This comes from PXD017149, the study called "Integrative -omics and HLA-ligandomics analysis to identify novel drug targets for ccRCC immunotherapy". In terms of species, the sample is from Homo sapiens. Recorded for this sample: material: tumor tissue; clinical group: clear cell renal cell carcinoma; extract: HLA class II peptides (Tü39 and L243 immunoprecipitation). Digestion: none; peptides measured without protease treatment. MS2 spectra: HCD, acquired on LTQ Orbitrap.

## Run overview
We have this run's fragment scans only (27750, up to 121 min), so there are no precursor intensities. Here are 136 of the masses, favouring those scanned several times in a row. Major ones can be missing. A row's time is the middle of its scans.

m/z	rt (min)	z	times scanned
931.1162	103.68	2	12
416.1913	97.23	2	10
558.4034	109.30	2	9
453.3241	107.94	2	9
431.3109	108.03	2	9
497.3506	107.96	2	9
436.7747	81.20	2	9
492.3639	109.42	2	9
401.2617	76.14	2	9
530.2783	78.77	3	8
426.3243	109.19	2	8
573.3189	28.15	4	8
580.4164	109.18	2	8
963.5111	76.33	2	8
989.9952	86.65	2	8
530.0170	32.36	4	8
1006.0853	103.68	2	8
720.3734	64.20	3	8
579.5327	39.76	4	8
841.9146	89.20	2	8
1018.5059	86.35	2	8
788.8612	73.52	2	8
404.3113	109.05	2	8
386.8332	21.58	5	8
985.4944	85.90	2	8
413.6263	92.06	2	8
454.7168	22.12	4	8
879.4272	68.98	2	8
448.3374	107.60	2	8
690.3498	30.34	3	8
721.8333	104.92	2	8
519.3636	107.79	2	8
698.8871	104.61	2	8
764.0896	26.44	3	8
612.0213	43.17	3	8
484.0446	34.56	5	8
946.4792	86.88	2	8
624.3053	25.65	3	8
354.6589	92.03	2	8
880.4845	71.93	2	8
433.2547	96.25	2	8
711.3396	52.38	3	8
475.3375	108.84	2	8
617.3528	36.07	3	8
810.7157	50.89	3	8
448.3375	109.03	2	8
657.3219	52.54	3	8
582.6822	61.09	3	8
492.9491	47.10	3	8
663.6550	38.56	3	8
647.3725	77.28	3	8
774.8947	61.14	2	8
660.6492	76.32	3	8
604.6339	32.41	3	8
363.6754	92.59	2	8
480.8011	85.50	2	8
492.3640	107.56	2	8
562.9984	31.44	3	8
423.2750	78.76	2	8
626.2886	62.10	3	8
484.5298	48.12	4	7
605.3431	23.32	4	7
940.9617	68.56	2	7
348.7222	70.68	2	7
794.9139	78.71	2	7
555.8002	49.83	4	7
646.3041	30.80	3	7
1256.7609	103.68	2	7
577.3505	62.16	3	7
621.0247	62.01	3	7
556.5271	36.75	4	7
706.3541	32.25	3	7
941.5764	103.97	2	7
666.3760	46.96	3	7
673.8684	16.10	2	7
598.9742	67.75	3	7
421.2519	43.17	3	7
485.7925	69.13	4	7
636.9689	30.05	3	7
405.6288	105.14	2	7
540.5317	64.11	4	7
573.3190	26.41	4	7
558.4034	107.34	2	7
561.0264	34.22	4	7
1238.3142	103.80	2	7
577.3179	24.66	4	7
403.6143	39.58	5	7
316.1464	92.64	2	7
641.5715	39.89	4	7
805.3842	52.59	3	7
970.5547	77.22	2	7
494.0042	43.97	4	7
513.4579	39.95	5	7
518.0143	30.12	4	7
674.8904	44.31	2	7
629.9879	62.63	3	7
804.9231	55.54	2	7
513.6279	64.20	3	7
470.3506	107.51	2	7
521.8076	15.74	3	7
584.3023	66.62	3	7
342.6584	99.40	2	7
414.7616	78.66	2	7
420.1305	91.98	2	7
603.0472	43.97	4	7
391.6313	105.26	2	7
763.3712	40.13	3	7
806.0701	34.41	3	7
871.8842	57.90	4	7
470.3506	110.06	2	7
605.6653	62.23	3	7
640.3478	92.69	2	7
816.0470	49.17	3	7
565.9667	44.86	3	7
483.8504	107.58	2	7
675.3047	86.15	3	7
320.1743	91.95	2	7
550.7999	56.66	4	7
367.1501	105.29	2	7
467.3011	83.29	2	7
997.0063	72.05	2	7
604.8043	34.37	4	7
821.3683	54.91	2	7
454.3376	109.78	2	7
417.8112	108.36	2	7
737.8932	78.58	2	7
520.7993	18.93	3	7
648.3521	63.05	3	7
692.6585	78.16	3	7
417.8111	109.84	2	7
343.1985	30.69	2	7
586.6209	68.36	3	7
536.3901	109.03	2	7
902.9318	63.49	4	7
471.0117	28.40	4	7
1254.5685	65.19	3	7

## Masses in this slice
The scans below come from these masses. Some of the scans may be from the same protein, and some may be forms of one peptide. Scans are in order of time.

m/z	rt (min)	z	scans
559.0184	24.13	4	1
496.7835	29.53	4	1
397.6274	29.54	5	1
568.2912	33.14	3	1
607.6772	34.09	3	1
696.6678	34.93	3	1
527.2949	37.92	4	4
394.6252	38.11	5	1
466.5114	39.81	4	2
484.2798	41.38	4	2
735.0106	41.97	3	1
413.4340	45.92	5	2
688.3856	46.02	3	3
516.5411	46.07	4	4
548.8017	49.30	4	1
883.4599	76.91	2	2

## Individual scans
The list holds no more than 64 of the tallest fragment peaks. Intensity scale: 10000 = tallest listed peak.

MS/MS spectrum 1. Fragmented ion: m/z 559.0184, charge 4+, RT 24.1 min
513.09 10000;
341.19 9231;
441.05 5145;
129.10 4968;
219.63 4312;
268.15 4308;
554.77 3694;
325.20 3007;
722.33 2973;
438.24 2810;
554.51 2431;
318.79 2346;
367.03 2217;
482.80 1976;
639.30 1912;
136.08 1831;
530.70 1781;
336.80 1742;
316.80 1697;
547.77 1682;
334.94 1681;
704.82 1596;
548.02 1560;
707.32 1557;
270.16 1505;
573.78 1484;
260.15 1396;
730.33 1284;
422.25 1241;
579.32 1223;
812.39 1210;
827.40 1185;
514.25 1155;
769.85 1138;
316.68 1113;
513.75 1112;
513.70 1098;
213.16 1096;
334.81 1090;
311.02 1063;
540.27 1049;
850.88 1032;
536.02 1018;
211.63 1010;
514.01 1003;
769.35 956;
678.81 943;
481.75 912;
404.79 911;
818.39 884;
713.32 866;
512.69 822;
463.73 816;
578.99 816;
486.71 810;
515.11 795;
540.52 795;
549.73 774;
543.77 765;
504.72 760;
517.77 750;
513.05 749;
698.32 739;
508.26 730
Proposed sequence: EFKKYEMMKEHERREY (fairly confident, 90%)
Protein: Nucleobindin-2 (NUCB2, P80303)
What each peak is: y8 2+ at 573.78, y9 2+ at 639.30, y10 2+ at 704.82, y11 2+ at 769.35, y12 2+ at 850.88, p-H2O 4+ at 554.51, p-NH3 4+ at 554.77, imm. Y at 136.08, y11 2+ isotope at 769.85

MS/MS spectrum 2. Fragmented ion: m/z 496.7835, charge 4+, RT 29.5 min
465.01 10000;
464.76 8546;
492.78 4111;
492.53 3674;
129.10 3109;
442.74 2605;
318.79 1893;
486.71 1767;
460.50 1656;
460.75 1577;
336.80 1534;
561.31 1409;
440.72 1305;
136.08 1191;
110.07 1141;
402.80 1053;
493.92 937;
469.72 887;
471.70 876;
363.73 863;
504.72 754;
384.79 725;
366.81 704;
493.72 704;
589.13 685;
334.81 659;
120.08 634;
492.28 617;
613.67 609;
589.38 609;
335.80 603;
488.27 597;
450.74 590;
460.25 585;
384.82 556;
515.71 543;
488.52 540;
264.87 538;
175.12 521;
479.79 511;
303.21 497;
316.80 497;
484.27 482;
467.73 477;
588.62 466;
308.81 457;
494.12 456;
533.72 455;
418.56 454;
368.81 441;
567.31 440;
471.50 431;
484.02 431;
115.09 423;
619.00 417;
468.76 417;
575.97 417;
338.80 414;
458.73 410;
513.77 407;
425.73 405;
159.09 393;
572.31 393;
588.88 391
Proposed sequence: LRYRNWHARSLLDRK (fairly confident, 90%)
Protein: Calsyntenin-1 (CLSTN1, O94985)
What each peak is: y2 at 303.21, y8 2+ at 479.79, y13 3+ at 572.31, b7 2+ at 513.77, b9 3+ at 418.56, b13 3+ at 561.31, y1-H2O at 129.10, p-H2O 4+ at 492.28, p-NH3 4+ at 492.53, imm. H at 110.07, imm. Y at 136.08, imm. W at 159.09, p-NH3 4+ isotope at 492.78

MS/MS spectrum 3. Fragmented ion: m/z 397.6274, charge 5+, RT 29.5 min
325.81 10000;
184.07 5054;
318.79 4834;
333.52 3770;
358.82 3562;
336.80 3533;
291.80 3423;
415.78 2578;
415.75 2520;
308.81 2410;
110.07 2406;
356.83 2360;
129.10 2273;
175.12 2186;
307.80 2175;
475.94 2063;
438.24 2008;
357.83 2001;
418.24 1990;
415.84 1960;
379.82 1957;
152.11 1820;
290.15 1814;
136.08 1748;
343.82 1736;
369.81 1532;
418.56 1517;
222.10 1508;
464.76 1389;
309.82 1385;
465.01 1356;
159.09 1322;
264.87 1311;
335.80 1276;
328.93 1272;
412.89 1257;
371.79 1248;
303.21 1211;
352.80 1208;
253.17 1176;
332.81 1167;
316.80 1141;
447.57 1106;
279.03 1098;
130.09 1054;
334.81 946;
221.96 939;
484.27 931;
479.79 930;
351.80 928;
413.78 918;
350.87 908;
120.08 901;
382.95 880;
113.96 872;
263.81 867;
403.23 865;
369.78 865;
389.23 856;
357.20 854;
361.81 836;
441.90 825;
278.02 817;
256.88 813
The same neutral mass as scan 2, in a different charge state and at about the same time. Shared peaks include that scan's b9 3+, y2 and y8 2+.
Proposed sequence: LRYRNWHARSLLDRK (fairly confident, 90%)
Protein: Calsyntenin-1 (CLSTN1, O94985)
What each peak is: y2 at 303.21, y2 2+ at 152.11, y3 at 418.24, y8 2+ at 479.79, b9 3+ at 418.56, b10 3+ at 447.57, y1-H2O at 129.10, y1-NH3 at 130.09, b2-NH3 at 253.17, imm. H at 110.07, imm. Y at 136.08, imm. W at 159.09

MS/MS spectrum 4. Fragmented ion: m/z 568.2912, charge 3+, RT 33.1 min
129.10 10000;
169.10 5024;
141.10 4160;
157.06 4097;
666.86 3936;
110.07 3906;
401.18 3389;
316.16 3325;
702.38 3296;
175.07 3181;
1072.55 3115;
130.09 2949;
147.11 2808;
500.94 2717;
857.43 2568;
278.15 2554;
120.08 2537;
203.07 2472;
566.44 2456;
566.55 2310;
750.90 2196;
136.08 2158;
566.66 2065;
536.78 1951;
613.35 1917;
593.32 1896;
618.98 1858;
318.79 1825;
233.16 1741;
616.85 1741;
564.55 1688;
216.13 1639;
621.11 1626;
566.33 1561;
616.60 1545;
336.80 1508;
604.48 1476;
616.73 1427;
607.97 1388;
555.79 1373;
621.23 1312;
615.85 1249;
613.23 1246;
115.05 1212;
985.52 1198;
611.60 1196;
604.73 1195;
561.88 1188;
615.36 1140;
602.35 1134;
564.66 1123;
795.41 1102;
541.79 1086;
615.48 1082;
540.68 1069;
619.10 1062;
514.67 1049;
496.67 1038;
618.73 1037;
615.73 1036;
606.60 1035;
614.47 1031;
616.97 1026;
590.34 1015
Proposed sequence: SDPAFISKTNNHIMK (confident, 99%)
Protein: Heparin cofactor 2 (SERPIND1, P05546)
What each peak is: y1 at 147.11, y2 at 278.15, y7 at 857.43, y8 at 985.52, y9 at 1072.55, y9 2+ at 536.78, y10 2+ at 593.32, y11 2+ at 666.86, y12 2+ at 702.38, y13 2+ at 750.90, y13 3+ at 500.94, b2 at 203.07, y1-H2O at 129.10, y1-NH3 at 130.09, a2 at 175.07, int PAF at 316.16, imm. H at 110.07, imm. F at 120.08

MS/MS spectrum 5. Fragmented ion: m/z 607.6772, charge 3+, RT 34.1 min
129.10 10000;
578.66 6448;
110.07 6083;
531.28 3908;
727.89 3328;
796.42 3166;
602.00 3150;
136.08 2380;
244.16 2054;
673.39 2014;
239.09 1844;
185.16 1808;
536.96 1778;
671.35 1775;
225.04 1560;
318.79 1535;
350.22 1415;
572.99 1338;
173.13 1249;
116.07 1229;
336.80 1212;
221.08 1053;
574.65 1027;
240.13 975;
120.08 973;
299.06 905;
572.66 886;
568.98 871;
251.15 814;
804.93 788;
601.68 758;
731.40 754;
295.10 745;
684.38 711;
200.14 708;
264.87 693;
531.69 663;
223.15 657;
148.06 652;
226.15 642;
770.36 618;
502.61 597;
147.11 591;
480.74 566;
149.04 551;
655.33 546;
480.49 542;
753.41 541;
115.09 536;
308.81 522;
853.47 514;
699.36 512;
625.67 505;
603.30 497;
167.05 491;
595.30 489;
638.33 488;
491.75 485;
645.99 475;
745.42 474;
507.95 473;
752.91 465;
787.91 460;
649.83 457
Proposed sequence: VLHLLRYRNWHARS (tentative, 60%)
Protein: Calsyntenin-1 (CLSTN1, O94985), if the peptide is right
What each peak is: y6 at 770.36, y12 2+ at 804.93, y12 3+ at 536.96, y13 3+ at 574.65, b3 at 350.22, y10-NH3 2+ at 671.35, y11-NH3 2+ at 727.89, y12-NH3 2+ at 796.42, a2 at 185.16, p-H2O 3+ at 601.68, p-NH3 3+ at 602.00, imm. H at 110.07, imm. Y at 136.08

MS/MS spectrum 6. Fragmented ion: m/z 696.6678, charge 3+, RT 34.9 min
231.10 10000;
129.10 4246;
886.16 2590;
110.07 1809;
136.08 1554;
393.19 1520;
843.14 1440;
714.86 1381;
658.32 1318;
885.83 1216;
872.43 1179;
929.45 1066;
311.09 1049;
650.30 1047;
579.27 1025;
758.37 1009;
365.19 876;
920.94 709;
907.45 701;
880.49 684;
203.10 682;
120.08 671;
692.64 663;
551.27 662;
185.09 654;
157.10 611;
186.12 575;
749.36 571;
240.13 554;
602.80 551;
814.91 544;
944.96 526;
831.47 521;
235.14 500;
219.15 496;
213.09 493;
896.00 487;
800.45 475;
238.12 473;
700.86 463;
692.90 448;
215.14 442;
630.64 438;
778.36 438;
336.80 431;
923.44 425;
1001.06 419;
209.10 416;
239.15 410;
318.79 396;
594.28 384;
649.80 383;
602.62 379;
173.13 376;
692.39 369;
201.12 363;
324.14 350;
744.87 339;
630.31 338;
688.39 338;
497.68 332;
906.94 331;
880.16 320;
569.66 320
Proposed sequence: SPAHWAQKGSHQISLDNPD (confident, 99%)
Protein: Epidermal growth factor receptor (EGFR, P00533)
What each peak is: y2 at 231.10, b2 at 185.09, b4 at 393.19, b5 at 579.27, b6 at 650.30, b7 at 778.36, b11 2+ at 594.28, b12 2+ at 658.32, b13 2+ at 714.86, b14 2+ at 758.37, b15 2+ at 814.91, b16 2+ at 872.43, b17 2+ at 929.45, y2-H2O at 213.09, b3-H2O at 238.12, b12-NH3 2+ at 649.80, b14-H2O 2+ at 749.36, b17-NH3 2+ at 920.94, a2 at 157.10, a4 at 365.19, a5 at 551.27, int IS-CO at 173.13, int KG at 186.12, int IS at 201.12, int AH at 209.10, int HW at 324.14, imm. H at 110.07

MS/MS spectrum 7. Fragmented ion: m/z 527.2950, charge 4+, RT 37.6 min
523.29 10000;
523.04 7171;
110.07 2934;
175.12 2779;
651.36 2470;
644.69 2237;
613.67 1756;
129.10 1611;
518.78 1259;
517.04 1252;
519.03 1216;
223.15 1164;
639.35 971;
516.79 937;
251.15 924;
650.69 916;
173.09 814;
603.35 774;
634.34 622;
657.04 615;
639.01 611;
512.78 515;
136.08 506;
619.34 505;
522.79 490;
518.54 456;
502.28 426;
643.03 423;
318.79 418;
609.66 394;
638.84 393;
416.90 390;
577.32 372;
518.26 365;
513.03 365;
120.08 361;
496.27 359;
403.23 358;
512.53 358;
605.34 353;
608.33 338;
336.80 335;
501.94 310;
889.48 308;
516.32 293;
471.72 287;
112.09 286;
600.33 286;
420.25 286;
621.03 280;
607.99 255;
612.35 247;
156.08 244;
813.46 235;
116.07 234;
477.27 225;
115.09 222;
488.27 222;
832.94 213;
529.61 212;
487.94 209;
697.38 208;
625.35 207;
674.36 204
Proposed sequence: HLLRYRNWHARSLLDR (confident, 99%)
Protein: Calsyntenin-1 (CLSTN1, O94985)
What each peak is: y1 at 175.12, y3 at 403.23, y5 at 603.35, y9 2+ at 577.32, y10 2+ at 634.34, y12 3+ at 529.61, y14 3+ at 619.34, y15 3+ at 657.04, b2 at 251.15, b6 2+ at 420.25, b7 2+ at 477.27, b9 2+ at 638.84, b10 2+ at 674.36, b11 3+ at 501.94, b15 3+ at 644.69, y7-NH3 at 813.46, a2 at 223.15, p-H2O 4+ at 522.79, p-NH3 4+ at 523.04, imm. H at 110.07, imm. R-NH3 at 112.09, imm. Y at 136.08, b11 3+ isotope at 502.28, p-NH3 4+ isotope at 523.29

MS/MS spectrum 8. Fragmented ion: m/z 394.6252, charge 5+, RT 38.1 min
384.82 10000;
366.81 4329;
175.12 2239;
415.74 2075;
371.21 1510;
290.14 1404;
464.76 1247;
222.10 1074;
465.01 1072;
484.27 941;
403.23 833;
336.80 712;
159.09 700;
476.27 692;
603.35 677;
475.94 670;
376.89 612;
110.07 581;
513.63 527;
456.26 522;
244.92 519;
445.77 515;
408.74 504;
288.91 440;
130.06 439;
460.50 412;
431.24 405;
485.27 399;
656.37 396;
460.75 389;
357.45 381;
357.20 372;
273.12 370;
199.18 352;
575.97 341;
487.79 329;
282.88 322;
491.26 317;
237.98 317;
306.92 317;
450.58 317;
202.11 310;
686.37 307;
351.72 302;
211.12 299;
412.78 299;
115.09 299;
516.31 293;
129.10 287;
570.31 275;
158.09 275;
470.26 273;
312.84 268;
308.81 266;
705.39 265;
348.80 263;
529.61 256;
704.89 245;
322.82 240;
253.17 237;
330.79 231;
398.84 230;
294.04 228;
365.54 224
Against scan 7, this peptide measures about 137.06 Da lighter. Recurring here: scan 7's y1, y3, y5 and y12 3+. Moved by the same mass, divided by the ion's charge: that scan's b6 2+ to 351.72 (b5 2+ here), b7 2+ to 408.74 (b6 2+ here), b9 2+ to 570.31 (b8 2+ here), b11 3+ to 456.26 (b10 3+ here).
Proposed sequence: LLRYRNWHARSLLDR (confident, 99%)
Protein: Calsyntenin-1 (CLSTN1, O94985)
What each peak is: y1 at 175.12, y2 at 290.14, y3 at 403.23, y4 at 516.31, y5 at 603.35, y7 2+ at 415.74, y8 2+ at 484.27, y12 3+ at 529.61, b5 2+ at 351.72, b6 2+ at 408.74, b8 2+ at 570.31, b10 3+ at 456.26, b11 3+ at 485.27, y1-NH3 at 158.09, y2-NH3 at 273.12, a2 at 199.18, int RYR at 476.27, imm. H at 110.07, imm. W at 159.09

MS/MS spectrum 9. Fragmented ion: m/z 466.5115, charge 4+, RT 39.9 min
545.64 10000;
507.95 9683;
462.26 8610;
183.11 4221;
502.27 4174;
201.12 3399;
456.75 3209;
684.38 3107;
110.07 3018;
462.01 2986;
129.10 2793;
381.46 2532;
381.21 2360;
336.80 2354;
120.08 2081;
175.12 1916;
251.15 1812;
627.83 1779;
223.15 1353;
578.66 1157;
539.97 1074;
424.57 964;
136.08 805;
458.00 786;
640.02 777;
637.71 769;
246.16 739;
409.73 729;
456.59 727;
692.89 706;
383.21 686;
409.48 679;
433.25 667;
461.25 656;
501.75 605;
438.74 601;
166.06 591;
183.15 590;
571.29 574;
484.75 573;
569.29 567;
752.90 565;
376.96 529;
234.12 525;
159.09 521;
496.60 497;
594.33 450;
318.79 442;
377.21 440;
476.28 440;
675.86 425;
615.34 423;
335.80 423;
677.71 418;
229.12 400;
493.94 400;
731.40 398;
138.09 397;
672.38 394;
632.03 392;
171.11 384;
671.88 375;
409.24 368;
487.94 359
Proposed sequence: EVLHLLRYRNWHAR (confident, 99%)
Protein: Calsyntenin-1 (CLSTN1, O94985)
What each peak is: y1 at 175.12, y2 at 246.16, y3 at 383.21, y4 at 569.29, y7 2+ at 501.75, y9 3+ at 424.57, y10 2+ at 692.89, y10 3+ at 462.26, y11 3+ at 507.95, y11 4+ at 381.21, y12 3+ at 545.64, y12 4+ at 409.48, y13 3+ at 578.66, b2 at 229.12, b12 3+ at 539.97, y8-NH3 2+ at 571.29, y9-NH3 2+ at 627.83, y10-NH3 2+ at 684.38, y11-NH3 2+ at 752.90, b4-H2O at 461.25, a2 at 201.12, p-H2O 4+ at 462.01, int LH-CO at 223.15, int LH at 251.15, int LRY at 433.25, imm. H at 110.07, imm. Y at 136.08, imm. W at 159.09, y11 4+ isotope at 381.46, y12 4+ isotope at 409.73

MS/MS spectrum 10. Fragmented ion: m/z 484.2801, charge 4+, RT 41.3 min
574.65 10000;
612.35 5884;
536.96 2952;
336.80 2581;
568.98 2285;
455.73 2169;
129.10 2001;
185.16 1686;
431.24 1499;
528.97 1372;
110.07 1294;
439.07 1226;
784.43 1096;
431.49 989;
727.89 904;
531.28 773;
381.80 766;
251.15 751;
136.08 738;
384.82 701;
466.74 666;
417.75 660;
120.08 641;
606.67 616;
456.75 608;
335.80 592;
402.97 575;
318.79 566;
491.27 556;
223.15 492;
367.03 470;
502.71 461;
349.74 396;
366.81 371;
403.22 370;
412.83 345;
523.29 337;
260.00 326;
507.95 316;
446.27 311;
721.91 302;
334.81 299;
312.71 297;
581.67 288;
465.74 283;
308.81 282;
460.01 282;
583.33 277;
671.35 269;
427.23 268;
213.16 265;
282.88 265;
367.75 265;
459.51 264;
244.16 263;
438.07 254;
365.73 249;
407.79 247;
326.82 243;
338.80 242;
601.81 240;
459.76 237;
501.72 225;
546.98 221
Proposed sequence: VLHLLRYRNWHARSL (confident, 99%)
Protein: Calsyntenin-1 (CLSTN1, O94985)
What each peak is: y4 at 446.27, y5 at 583.33, y9 2+ at 601.81, y11 3+ at 491.27, y12 3+ at 528.97, y13 3+ at 574.65, y13 4+ at 431.24, y14 3+ at 612.35, y14 4+ at 459.51, b2 at 213.16, y10-NH3 2+ at 671.35, y11-NH3 2+ at 727.89, y12-NH3 2+ at 784.43, a2 at 185.16, int LH-CO at 223.15, int LH at 251.15, imm. H at 110.07, imm. Y at 136.08, y13 4+ isotope at 431.49, y14 4+ isotope at 459.76, y14 4+ 2nd isotope at 460.01

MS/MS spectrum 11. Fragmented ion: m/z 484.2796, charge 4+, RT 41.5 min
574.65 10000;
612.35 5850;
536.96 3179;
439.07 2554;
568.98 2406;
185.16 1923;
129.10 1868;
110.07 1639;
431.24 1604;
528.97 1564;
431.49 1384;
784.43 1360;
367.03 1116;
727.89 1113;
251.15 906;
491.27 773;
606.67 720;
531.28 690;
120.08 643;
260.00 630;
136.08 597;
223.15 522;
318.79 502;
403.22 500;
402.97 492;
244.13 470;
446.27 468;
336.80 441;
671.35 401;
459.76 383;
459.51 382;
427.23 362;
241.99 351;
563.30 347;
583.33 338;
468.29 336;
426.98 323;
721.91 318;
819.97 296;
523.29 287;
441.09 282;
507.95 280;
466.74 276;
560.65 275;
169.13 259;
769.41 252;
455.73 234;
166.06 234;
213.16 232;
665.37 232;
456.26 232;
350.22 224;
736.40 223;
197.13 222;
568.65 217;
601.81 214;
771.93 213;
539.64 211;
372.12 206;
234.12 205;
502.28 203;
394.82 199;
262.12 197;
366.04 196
Same precursor as scan 10 and at about the same time. Shared peaks include that scan's y5, y9 2+, y11 3+, y12 3+, y13 3+, y13 4+, y14 3+ and y14 4+.
Proposed sequence: VLHLLRYRNWHARSL (confident, 99%)
Protein: Calsyntenin-1 (CLSTN1, O94985)
What each peak is: y4 at 446.27, y5 at 583.33, y6 at 769.41, y9 2+ at 601.81, y11 2+ at 736.40, y11 3+ at 491.27, y12 3+ at 528.97, y13 3+ at 574.65, y13 4+ at 431.24, y14 3+ at 612.35, y14 4+ at 459.51, b2 at 213.16, b3 at 350.22, y10-NH3 2+ at 671.35, y11-NH3 2+ at 727.89, y12-NH3 2+ at 784.43, a2 at 185.16, int LH-CO at 223.15, int LH at 251.15, imm. H at 110.07, imm. Y at 136.08, y13 4+ isotope at 431.49, y14 4+ isotope at 459.76

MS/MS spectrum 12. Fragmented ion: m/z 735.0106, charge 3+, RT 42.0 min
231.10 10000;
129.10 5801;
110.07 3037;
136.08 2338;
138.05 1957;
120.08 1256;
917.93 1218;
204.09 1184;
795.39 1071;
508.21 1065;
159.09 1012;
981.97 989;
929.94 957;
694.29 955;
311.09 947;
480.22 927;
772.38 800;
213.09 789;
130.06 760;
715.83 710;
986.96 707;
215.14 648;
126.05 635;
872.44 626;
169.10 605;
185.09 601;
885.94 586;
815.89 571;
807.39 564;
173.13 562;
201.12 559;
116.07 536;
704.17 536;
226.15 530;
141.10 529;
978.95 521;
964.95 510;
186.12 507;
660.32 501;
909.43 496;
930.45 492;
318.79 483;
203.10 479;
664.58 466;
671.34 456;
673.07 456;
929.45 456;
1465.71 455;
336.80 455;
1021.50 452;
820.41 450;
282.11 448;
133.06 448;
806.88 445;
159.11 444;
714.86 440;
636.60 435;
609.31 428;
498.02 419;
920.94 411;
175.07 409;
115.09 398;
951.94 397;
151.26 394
Against scan 6, the neutral mass is about 115.03 Da heavier. Shared peaks include that scan's y2. Moved by the same mass, divided by the ion's charge: that scan's b4 to 508.21 (b5 here), b5 to 694.29 (b6 here), b12 2+ to 715.83 (b13 2+ here), b13 2+ to 772.38 (b14 2+ here), b14 2+ to 815.89 (b15 2+ here).
Proposed sequence: DSPAHWAQKGSHQISLDNPD (fairly confident, 90%)
Protein: Epidermal growth factor receptor (EGFR, P00533)
What each peak is: y2 at 231.10, b5 at 508.21, b6 at 694.29, b9 at 1021.50, b13 2+ at 715.83, b14 2+ at 772.38, b15 2+ at 815.89, b16 2+ at 872.44, b17 2+ at 929.94, b18 2+ at 986.96, y2-H2O at 213.09, b3-H2O at 282.11, b15-H2O 2+ at 806.88, b15-NH3 2+ at 807.39, b17-H2O 2+ at 920.94, a2 at 175.07, a5 at 480.22, int PA-CO at 141.10, int PA at 169.10, int IS-CO at 173.13, int SP at 185.09, int KG at 186.12, int IS at 201.12, imm. H at 110.07, imm. W at 159.09

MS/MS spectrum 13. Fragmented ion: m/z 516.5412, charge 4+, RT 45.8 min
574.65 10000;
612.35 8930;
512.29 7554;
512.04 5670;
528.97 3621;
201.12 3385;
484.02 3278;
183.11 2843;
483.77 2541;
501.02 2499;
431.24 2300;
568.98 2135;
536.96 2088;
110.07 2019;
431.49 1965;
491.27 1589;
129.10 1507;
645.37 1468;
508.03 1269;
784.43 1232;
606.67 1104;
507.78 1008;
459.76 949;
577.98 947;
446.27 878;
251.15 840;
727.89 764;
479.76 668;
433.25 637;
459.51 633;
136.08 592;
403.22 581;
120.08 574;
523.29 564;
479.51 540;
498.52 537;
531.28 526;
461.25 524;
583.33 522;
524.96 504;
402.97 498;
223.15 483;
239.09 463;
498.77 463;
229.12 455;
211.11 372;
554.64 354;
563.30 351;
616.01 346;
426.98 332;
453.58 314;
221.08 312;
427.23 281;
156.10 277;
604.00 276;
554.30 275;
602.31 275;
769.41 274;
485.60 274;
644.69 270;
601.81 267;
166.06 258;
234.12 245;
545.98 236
Against scan 10, this peptide measures about 129.04 Da heavier. The peaks in common include scan 10's y5, y9 2+, y11 3+, y12 3+, y13 3+, y13 4+, y14 3+ and y14 4+.
Proposed sequence: EVLHLLRYRNWHARSL (confident, 99%)
Protein: Calsyntenin-1 (CLSTN1, O94985)
What each peak is: y4 at 446.27, y5 at 583.33, y6 at 769.41, y9 2+ at 601.81, y10 3+ at 453.58, y11 3+ at 491.27, y12 3+ at 528.97, y13 3+ at 574.65, y13 4+ at 431.24, y14 3+ at 612.35, y14 4+ at 459.51, y15 3+ at 645.37, b2 at 229.12, b15 3+ at 644.69, y11-NH3 2+ at 727.89, y12-NH3 2+ at 784.43, b2-H2O at 211.11, b4-H2O at 461.25, a2 at 201.12, p-H2O 4+ at 512.04, p-NH3 4+ at 512.29, int LH-CO at 223.15, int LH at 251.15, int LRY at 433.25, imm. H at 110.07, imm. Y at 136.08, y13 4+ isotope at 431.49, y14 4+ isotope at 459.76, y9 2+ isotope at 602.31

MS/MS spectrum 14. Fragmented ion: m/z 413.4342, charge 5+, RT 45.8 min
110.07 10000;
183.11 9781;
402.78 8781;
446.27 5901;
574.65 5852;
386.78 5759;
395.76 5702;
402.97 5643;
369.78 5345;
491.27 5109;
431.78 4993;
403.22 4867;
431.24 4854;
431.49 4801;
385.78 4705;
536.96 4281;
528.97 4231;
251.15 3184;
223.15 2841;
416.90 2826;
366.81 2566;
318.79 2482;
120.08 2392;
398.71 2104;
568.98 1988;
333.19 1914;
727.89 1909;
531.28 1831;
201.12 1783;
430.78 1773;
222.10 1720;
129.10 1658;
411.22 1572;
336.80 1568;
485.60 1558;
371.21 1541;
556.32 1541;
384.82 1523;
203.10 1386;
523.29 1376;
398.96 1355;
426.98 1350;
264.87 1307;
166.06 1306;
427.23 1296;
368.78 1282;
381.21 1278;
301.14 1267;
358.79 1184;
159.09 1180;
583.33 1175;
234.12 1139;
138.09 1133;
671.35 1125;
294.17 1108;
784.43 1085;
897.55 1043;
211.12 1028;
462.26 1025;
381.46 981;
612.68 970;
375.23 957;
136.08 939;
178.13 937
Same neutral mass as scan 13, at another charge and at about the same time. The peaks in common include scan 13's y4, y5, y11 3+, y12 3+ and y13 3+.
Proposed sequence: EVLHLLRYRNWHARSL (fairly confident, 90%)
Protein: Calsyntenin-1 (CLSTN1, O94985)
What each peak is: y3 at 375.23, y4 at 446.27, y5 at 583.33, y11 3+ at 491.27, y12 3+ at 528.97, y13 3+ at 574.65, y10-NH3 2+ at 671.35, y11-NH3 2+ at 727.89, y12-NH3 2+ at 784.43, a2 at 201.12, imm. H at 110.07, imm. Y at 136.08, imm. W at 159.09

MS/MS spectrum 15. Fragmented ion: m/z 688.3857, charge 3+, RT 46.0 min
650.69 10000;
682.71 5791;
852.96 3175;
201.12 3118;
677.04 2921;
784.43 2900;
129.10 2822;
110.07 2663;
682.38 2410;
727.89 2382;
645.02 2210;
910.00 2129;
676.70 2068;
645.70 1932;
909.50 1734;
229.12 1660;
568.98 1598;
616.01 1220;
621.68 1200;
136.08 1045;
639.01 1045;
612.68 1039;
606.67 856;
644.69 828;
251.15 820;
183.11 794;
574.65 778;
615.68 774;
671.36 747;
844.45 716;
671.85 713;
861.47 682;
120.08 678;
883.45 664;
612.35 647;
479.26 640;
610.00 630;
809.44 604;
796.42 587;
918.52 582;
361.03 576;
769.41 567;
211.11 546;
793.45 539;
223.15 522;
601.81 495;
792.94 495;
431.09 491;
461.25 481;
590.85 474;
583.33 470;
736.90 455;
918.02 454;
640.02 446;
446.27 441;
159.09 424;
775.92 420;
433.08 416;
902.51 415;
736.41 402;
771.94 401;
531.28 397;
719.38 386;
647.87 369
The same neutral mass as scan 13, at another charge and at about the same time. Recurring here: scan 13's b2, y4, y5, y6, y9 2+, y13 3+ and y14 3+.
Proposed sequence: EVLHLLRYRNWHARSL (confident, 99%)
Protein: Calsyntenin-1 (CLSTN1, O94985)
What each peak is: y4 at 446.27, y5 at 583.33, y6 at 769.41, y7 at 883.45, y9 2+ at 601.81, y11 2+ at 736.41, y12 2+ at 792.94, y13 2+ at 861.47, y13 3+ at 574.65, y14 2+ at 918.02, y14 3+ at 612.35, b2 at 229.12, b4 at 479.26, b9 2+ at 590.85, b10 2+ at 647.87, b12 2+ at 809.44, y10-NH3 2+ at 671.36, y11-NH3 2+ at 727.89, y12-NH3 2+ at 784.43, y13-NH3 2+ at 852.96, y14-NH3 2+ at 909.50, b2-H2O at 211.11, b4-H2O at 461.25, a2 at 201.12, p-H2O 3+ at 682.38, p-NH3 3+ at 682.71, int LH-CO at 223.15, int LH at 251.15, imm. H at 110.07, imm. Y at 136.08, imm. W at 159.09, y14 3+ isotope at 612.68, y11 2+ isotope at 736.90, y12 2+ isotope at 793.45, y14-NH3 2+ isotope at 910.00, y14 2+ isotope at 918.52

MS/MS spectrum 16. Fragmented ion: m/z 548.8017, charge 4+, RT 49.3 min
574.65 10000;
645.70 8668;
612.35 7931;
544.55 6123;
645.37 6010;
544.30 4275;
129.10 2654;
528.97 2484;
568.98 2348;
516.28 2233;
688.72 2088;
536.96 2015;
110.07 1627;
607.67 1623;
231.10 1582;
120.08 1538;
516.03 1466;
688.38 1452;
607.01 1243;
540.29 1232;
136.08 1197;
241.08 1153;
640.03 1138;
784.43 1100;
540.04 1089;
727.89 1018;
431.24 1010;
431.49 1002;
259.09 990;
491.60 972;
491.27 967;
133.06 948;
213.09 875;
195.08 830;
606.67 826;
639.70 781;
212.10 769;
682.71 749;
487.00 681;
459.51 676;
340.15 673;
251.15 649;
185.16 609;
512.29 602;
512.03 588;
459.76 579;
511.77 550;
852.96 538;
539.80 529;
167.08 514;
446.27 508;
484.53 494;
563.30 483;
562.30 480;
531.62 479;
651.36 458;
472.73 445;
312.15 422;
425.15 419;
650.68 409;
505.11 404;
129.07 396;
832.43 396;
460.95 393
Compared with scan 13, the neutral mass is about 129.04 Da heavier. Shared peaks include that scan's y4, y11 3+, y12 3+, y13 3+, y14 3+, y14 4+ and y15 3+.
Proposed sequence: EEVLHLLRYRNWHARSL (fairly confident, 90%)
Protein: Calsyntenin-1 (CLSTN1, O94985)
What each peak is: y4 at 446.27, y11 3+ at 491.27, y12 3+ at 528.97, y13 3+ at 574.65, y14 3+ at 612.35, y14 4+ at 459.51, y15 3+ at 645.37, y16 3+ at 688.38, b2 at 259.09, y8-NH3 2+ at 511.77, y11-NH3 2+ at 727.89, y12-NH3 2+ at 784.43, y13-NH3 2+ at 852.96, b2-H2O at 241.08, b3-H2O at 340.15, a2 at 231.10, p-H2O 4+ at 544.30, p-NH3 4+ at 544.55, int LH at 251.15, imm. H at 110.07, imm. Y at 136.08, y14 4+ isotope at 459.76, y11 3+ isotope at 491.60, y15 3+ isotope at 645.70, y16 3+ isotope at 688.72

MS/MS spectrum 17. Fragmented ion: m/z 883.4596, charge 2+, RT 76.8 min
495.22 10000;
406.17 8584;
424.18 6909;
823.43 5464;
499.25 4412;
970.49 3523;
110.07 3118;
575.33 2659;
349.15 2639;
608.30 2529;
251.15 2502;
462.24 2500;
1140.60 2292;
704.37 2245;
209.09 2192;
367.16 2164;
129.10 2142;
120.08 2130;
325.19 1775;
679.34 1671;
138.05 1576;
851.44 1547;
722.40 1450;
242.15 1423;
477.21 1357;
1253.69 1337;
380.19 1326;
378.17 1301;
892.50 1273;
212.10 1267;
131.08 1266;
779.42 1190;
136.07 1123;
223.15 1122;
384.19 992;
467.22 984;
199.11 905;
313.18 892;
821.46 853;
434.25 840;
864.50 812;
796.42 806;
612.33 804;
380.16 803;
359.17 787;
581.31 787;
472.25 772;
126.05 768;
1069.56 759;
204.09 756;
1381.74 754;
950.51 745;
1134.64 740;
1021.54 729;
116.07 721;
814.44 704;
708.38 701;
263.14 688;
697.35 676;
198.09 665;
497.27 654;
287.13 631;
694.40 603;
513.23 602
Proposed sequence: EPGTGALAVFPNIHLET (confident, 99%)
Protein: Calsyntenin-1 (CLSTN1, O94985)
What each peak is: y4 at 499.25, y5 at 612.33, y7 at 823.43, y8 at 970.49, y9 at 1069.56, y10 at 1140.60, y11 at 1253.69, y13 at 1381.74, b6 at 513.23, b8 at 697.35, b9 at 796.42, b2-H2O at 209.09, b4-H2O at 367.16, b5-H2O at 424.18, b6-H2O at 495.22, b7-H2O at 608.30, b8-H2O at 679.34, a2 at 199.11, int PN at 212.10, int IH-CO at 223.15, int GAL at 242.15, int IH at 251.15, int GTGA at 287.13, int GALA at 313.18, int PNI at 325.19, int FPN at 359.17, int HLE at 380.19, int PGTGA at 384.19, int PNIH at 462.24, int FPNI at 472.25, int PGTGAL at 497.27, int PNIHL at 575.33, int PNIHLE at 704.37, imm. H at 110.07, imm. F at 120.08

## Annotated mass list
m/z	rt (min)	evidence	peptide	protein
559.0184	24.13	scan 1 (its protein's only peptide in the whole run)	EFKKYEMMKEHERREY	NUCB2 (rests on one peptide)
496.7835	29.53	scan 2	LRYRNWHARSLLDRK	CLSTN1
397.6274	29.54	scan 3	LRYRNWHARSLLDRK	CLSTN1
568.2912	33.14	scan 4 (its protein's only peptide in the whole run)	SDPAFISKTNNHIMK	SERPIND1 (rests on one peptide)
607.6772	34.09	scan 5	VLHLLRYRNWHARS (uncertain)	CLSTN1, if the peptide is right
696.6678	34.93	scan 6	SPAHWAQKGSHQISLDNPD	EGFR
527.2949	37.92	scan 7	HLLRYRNWHARSLLDR	CLSTN1
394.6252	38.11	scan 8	LLRYRNWHARSLLDR	CLSTN1
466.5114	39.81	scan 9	EVLHLLRYRNWHAR	CLSTN1
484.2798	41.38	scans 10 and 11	VLHLLRYRNWHARSL	CLSTN1
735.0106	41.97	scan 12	DSPAHWAQKGSHQISLDNPD	EGFR
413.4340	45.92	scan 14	EVLHLLRYRNWHARSL	CLSTN1
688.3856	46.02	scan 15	EVLHLLRYRNWHARSL	CLSTN1
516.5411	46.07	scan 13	EVLHLLRYRNWHARSL	CLSTN1
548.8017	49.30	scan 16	EEVLHLLRYRNWHARSL	CLSTN1
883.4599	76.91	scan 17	EPGTGALAVFPNIHLET	CLSTN1

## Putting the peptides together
- Scans 2, 3, 7, 8, 9, 10, 11, 13, 14, 15, 16 and 17: 8 peptides of Calsyntenin-1 (CLSTN1, O94985). These scans cover residues 275-291 and 769-789 of its 981 residues. Scan 5 may belong here too.
- Scans 6 and 12: 2 peptides of Epidermal growth factor receptor (EGFR, P00533). These scans cover residues 1152-1171 of its 1210 residues.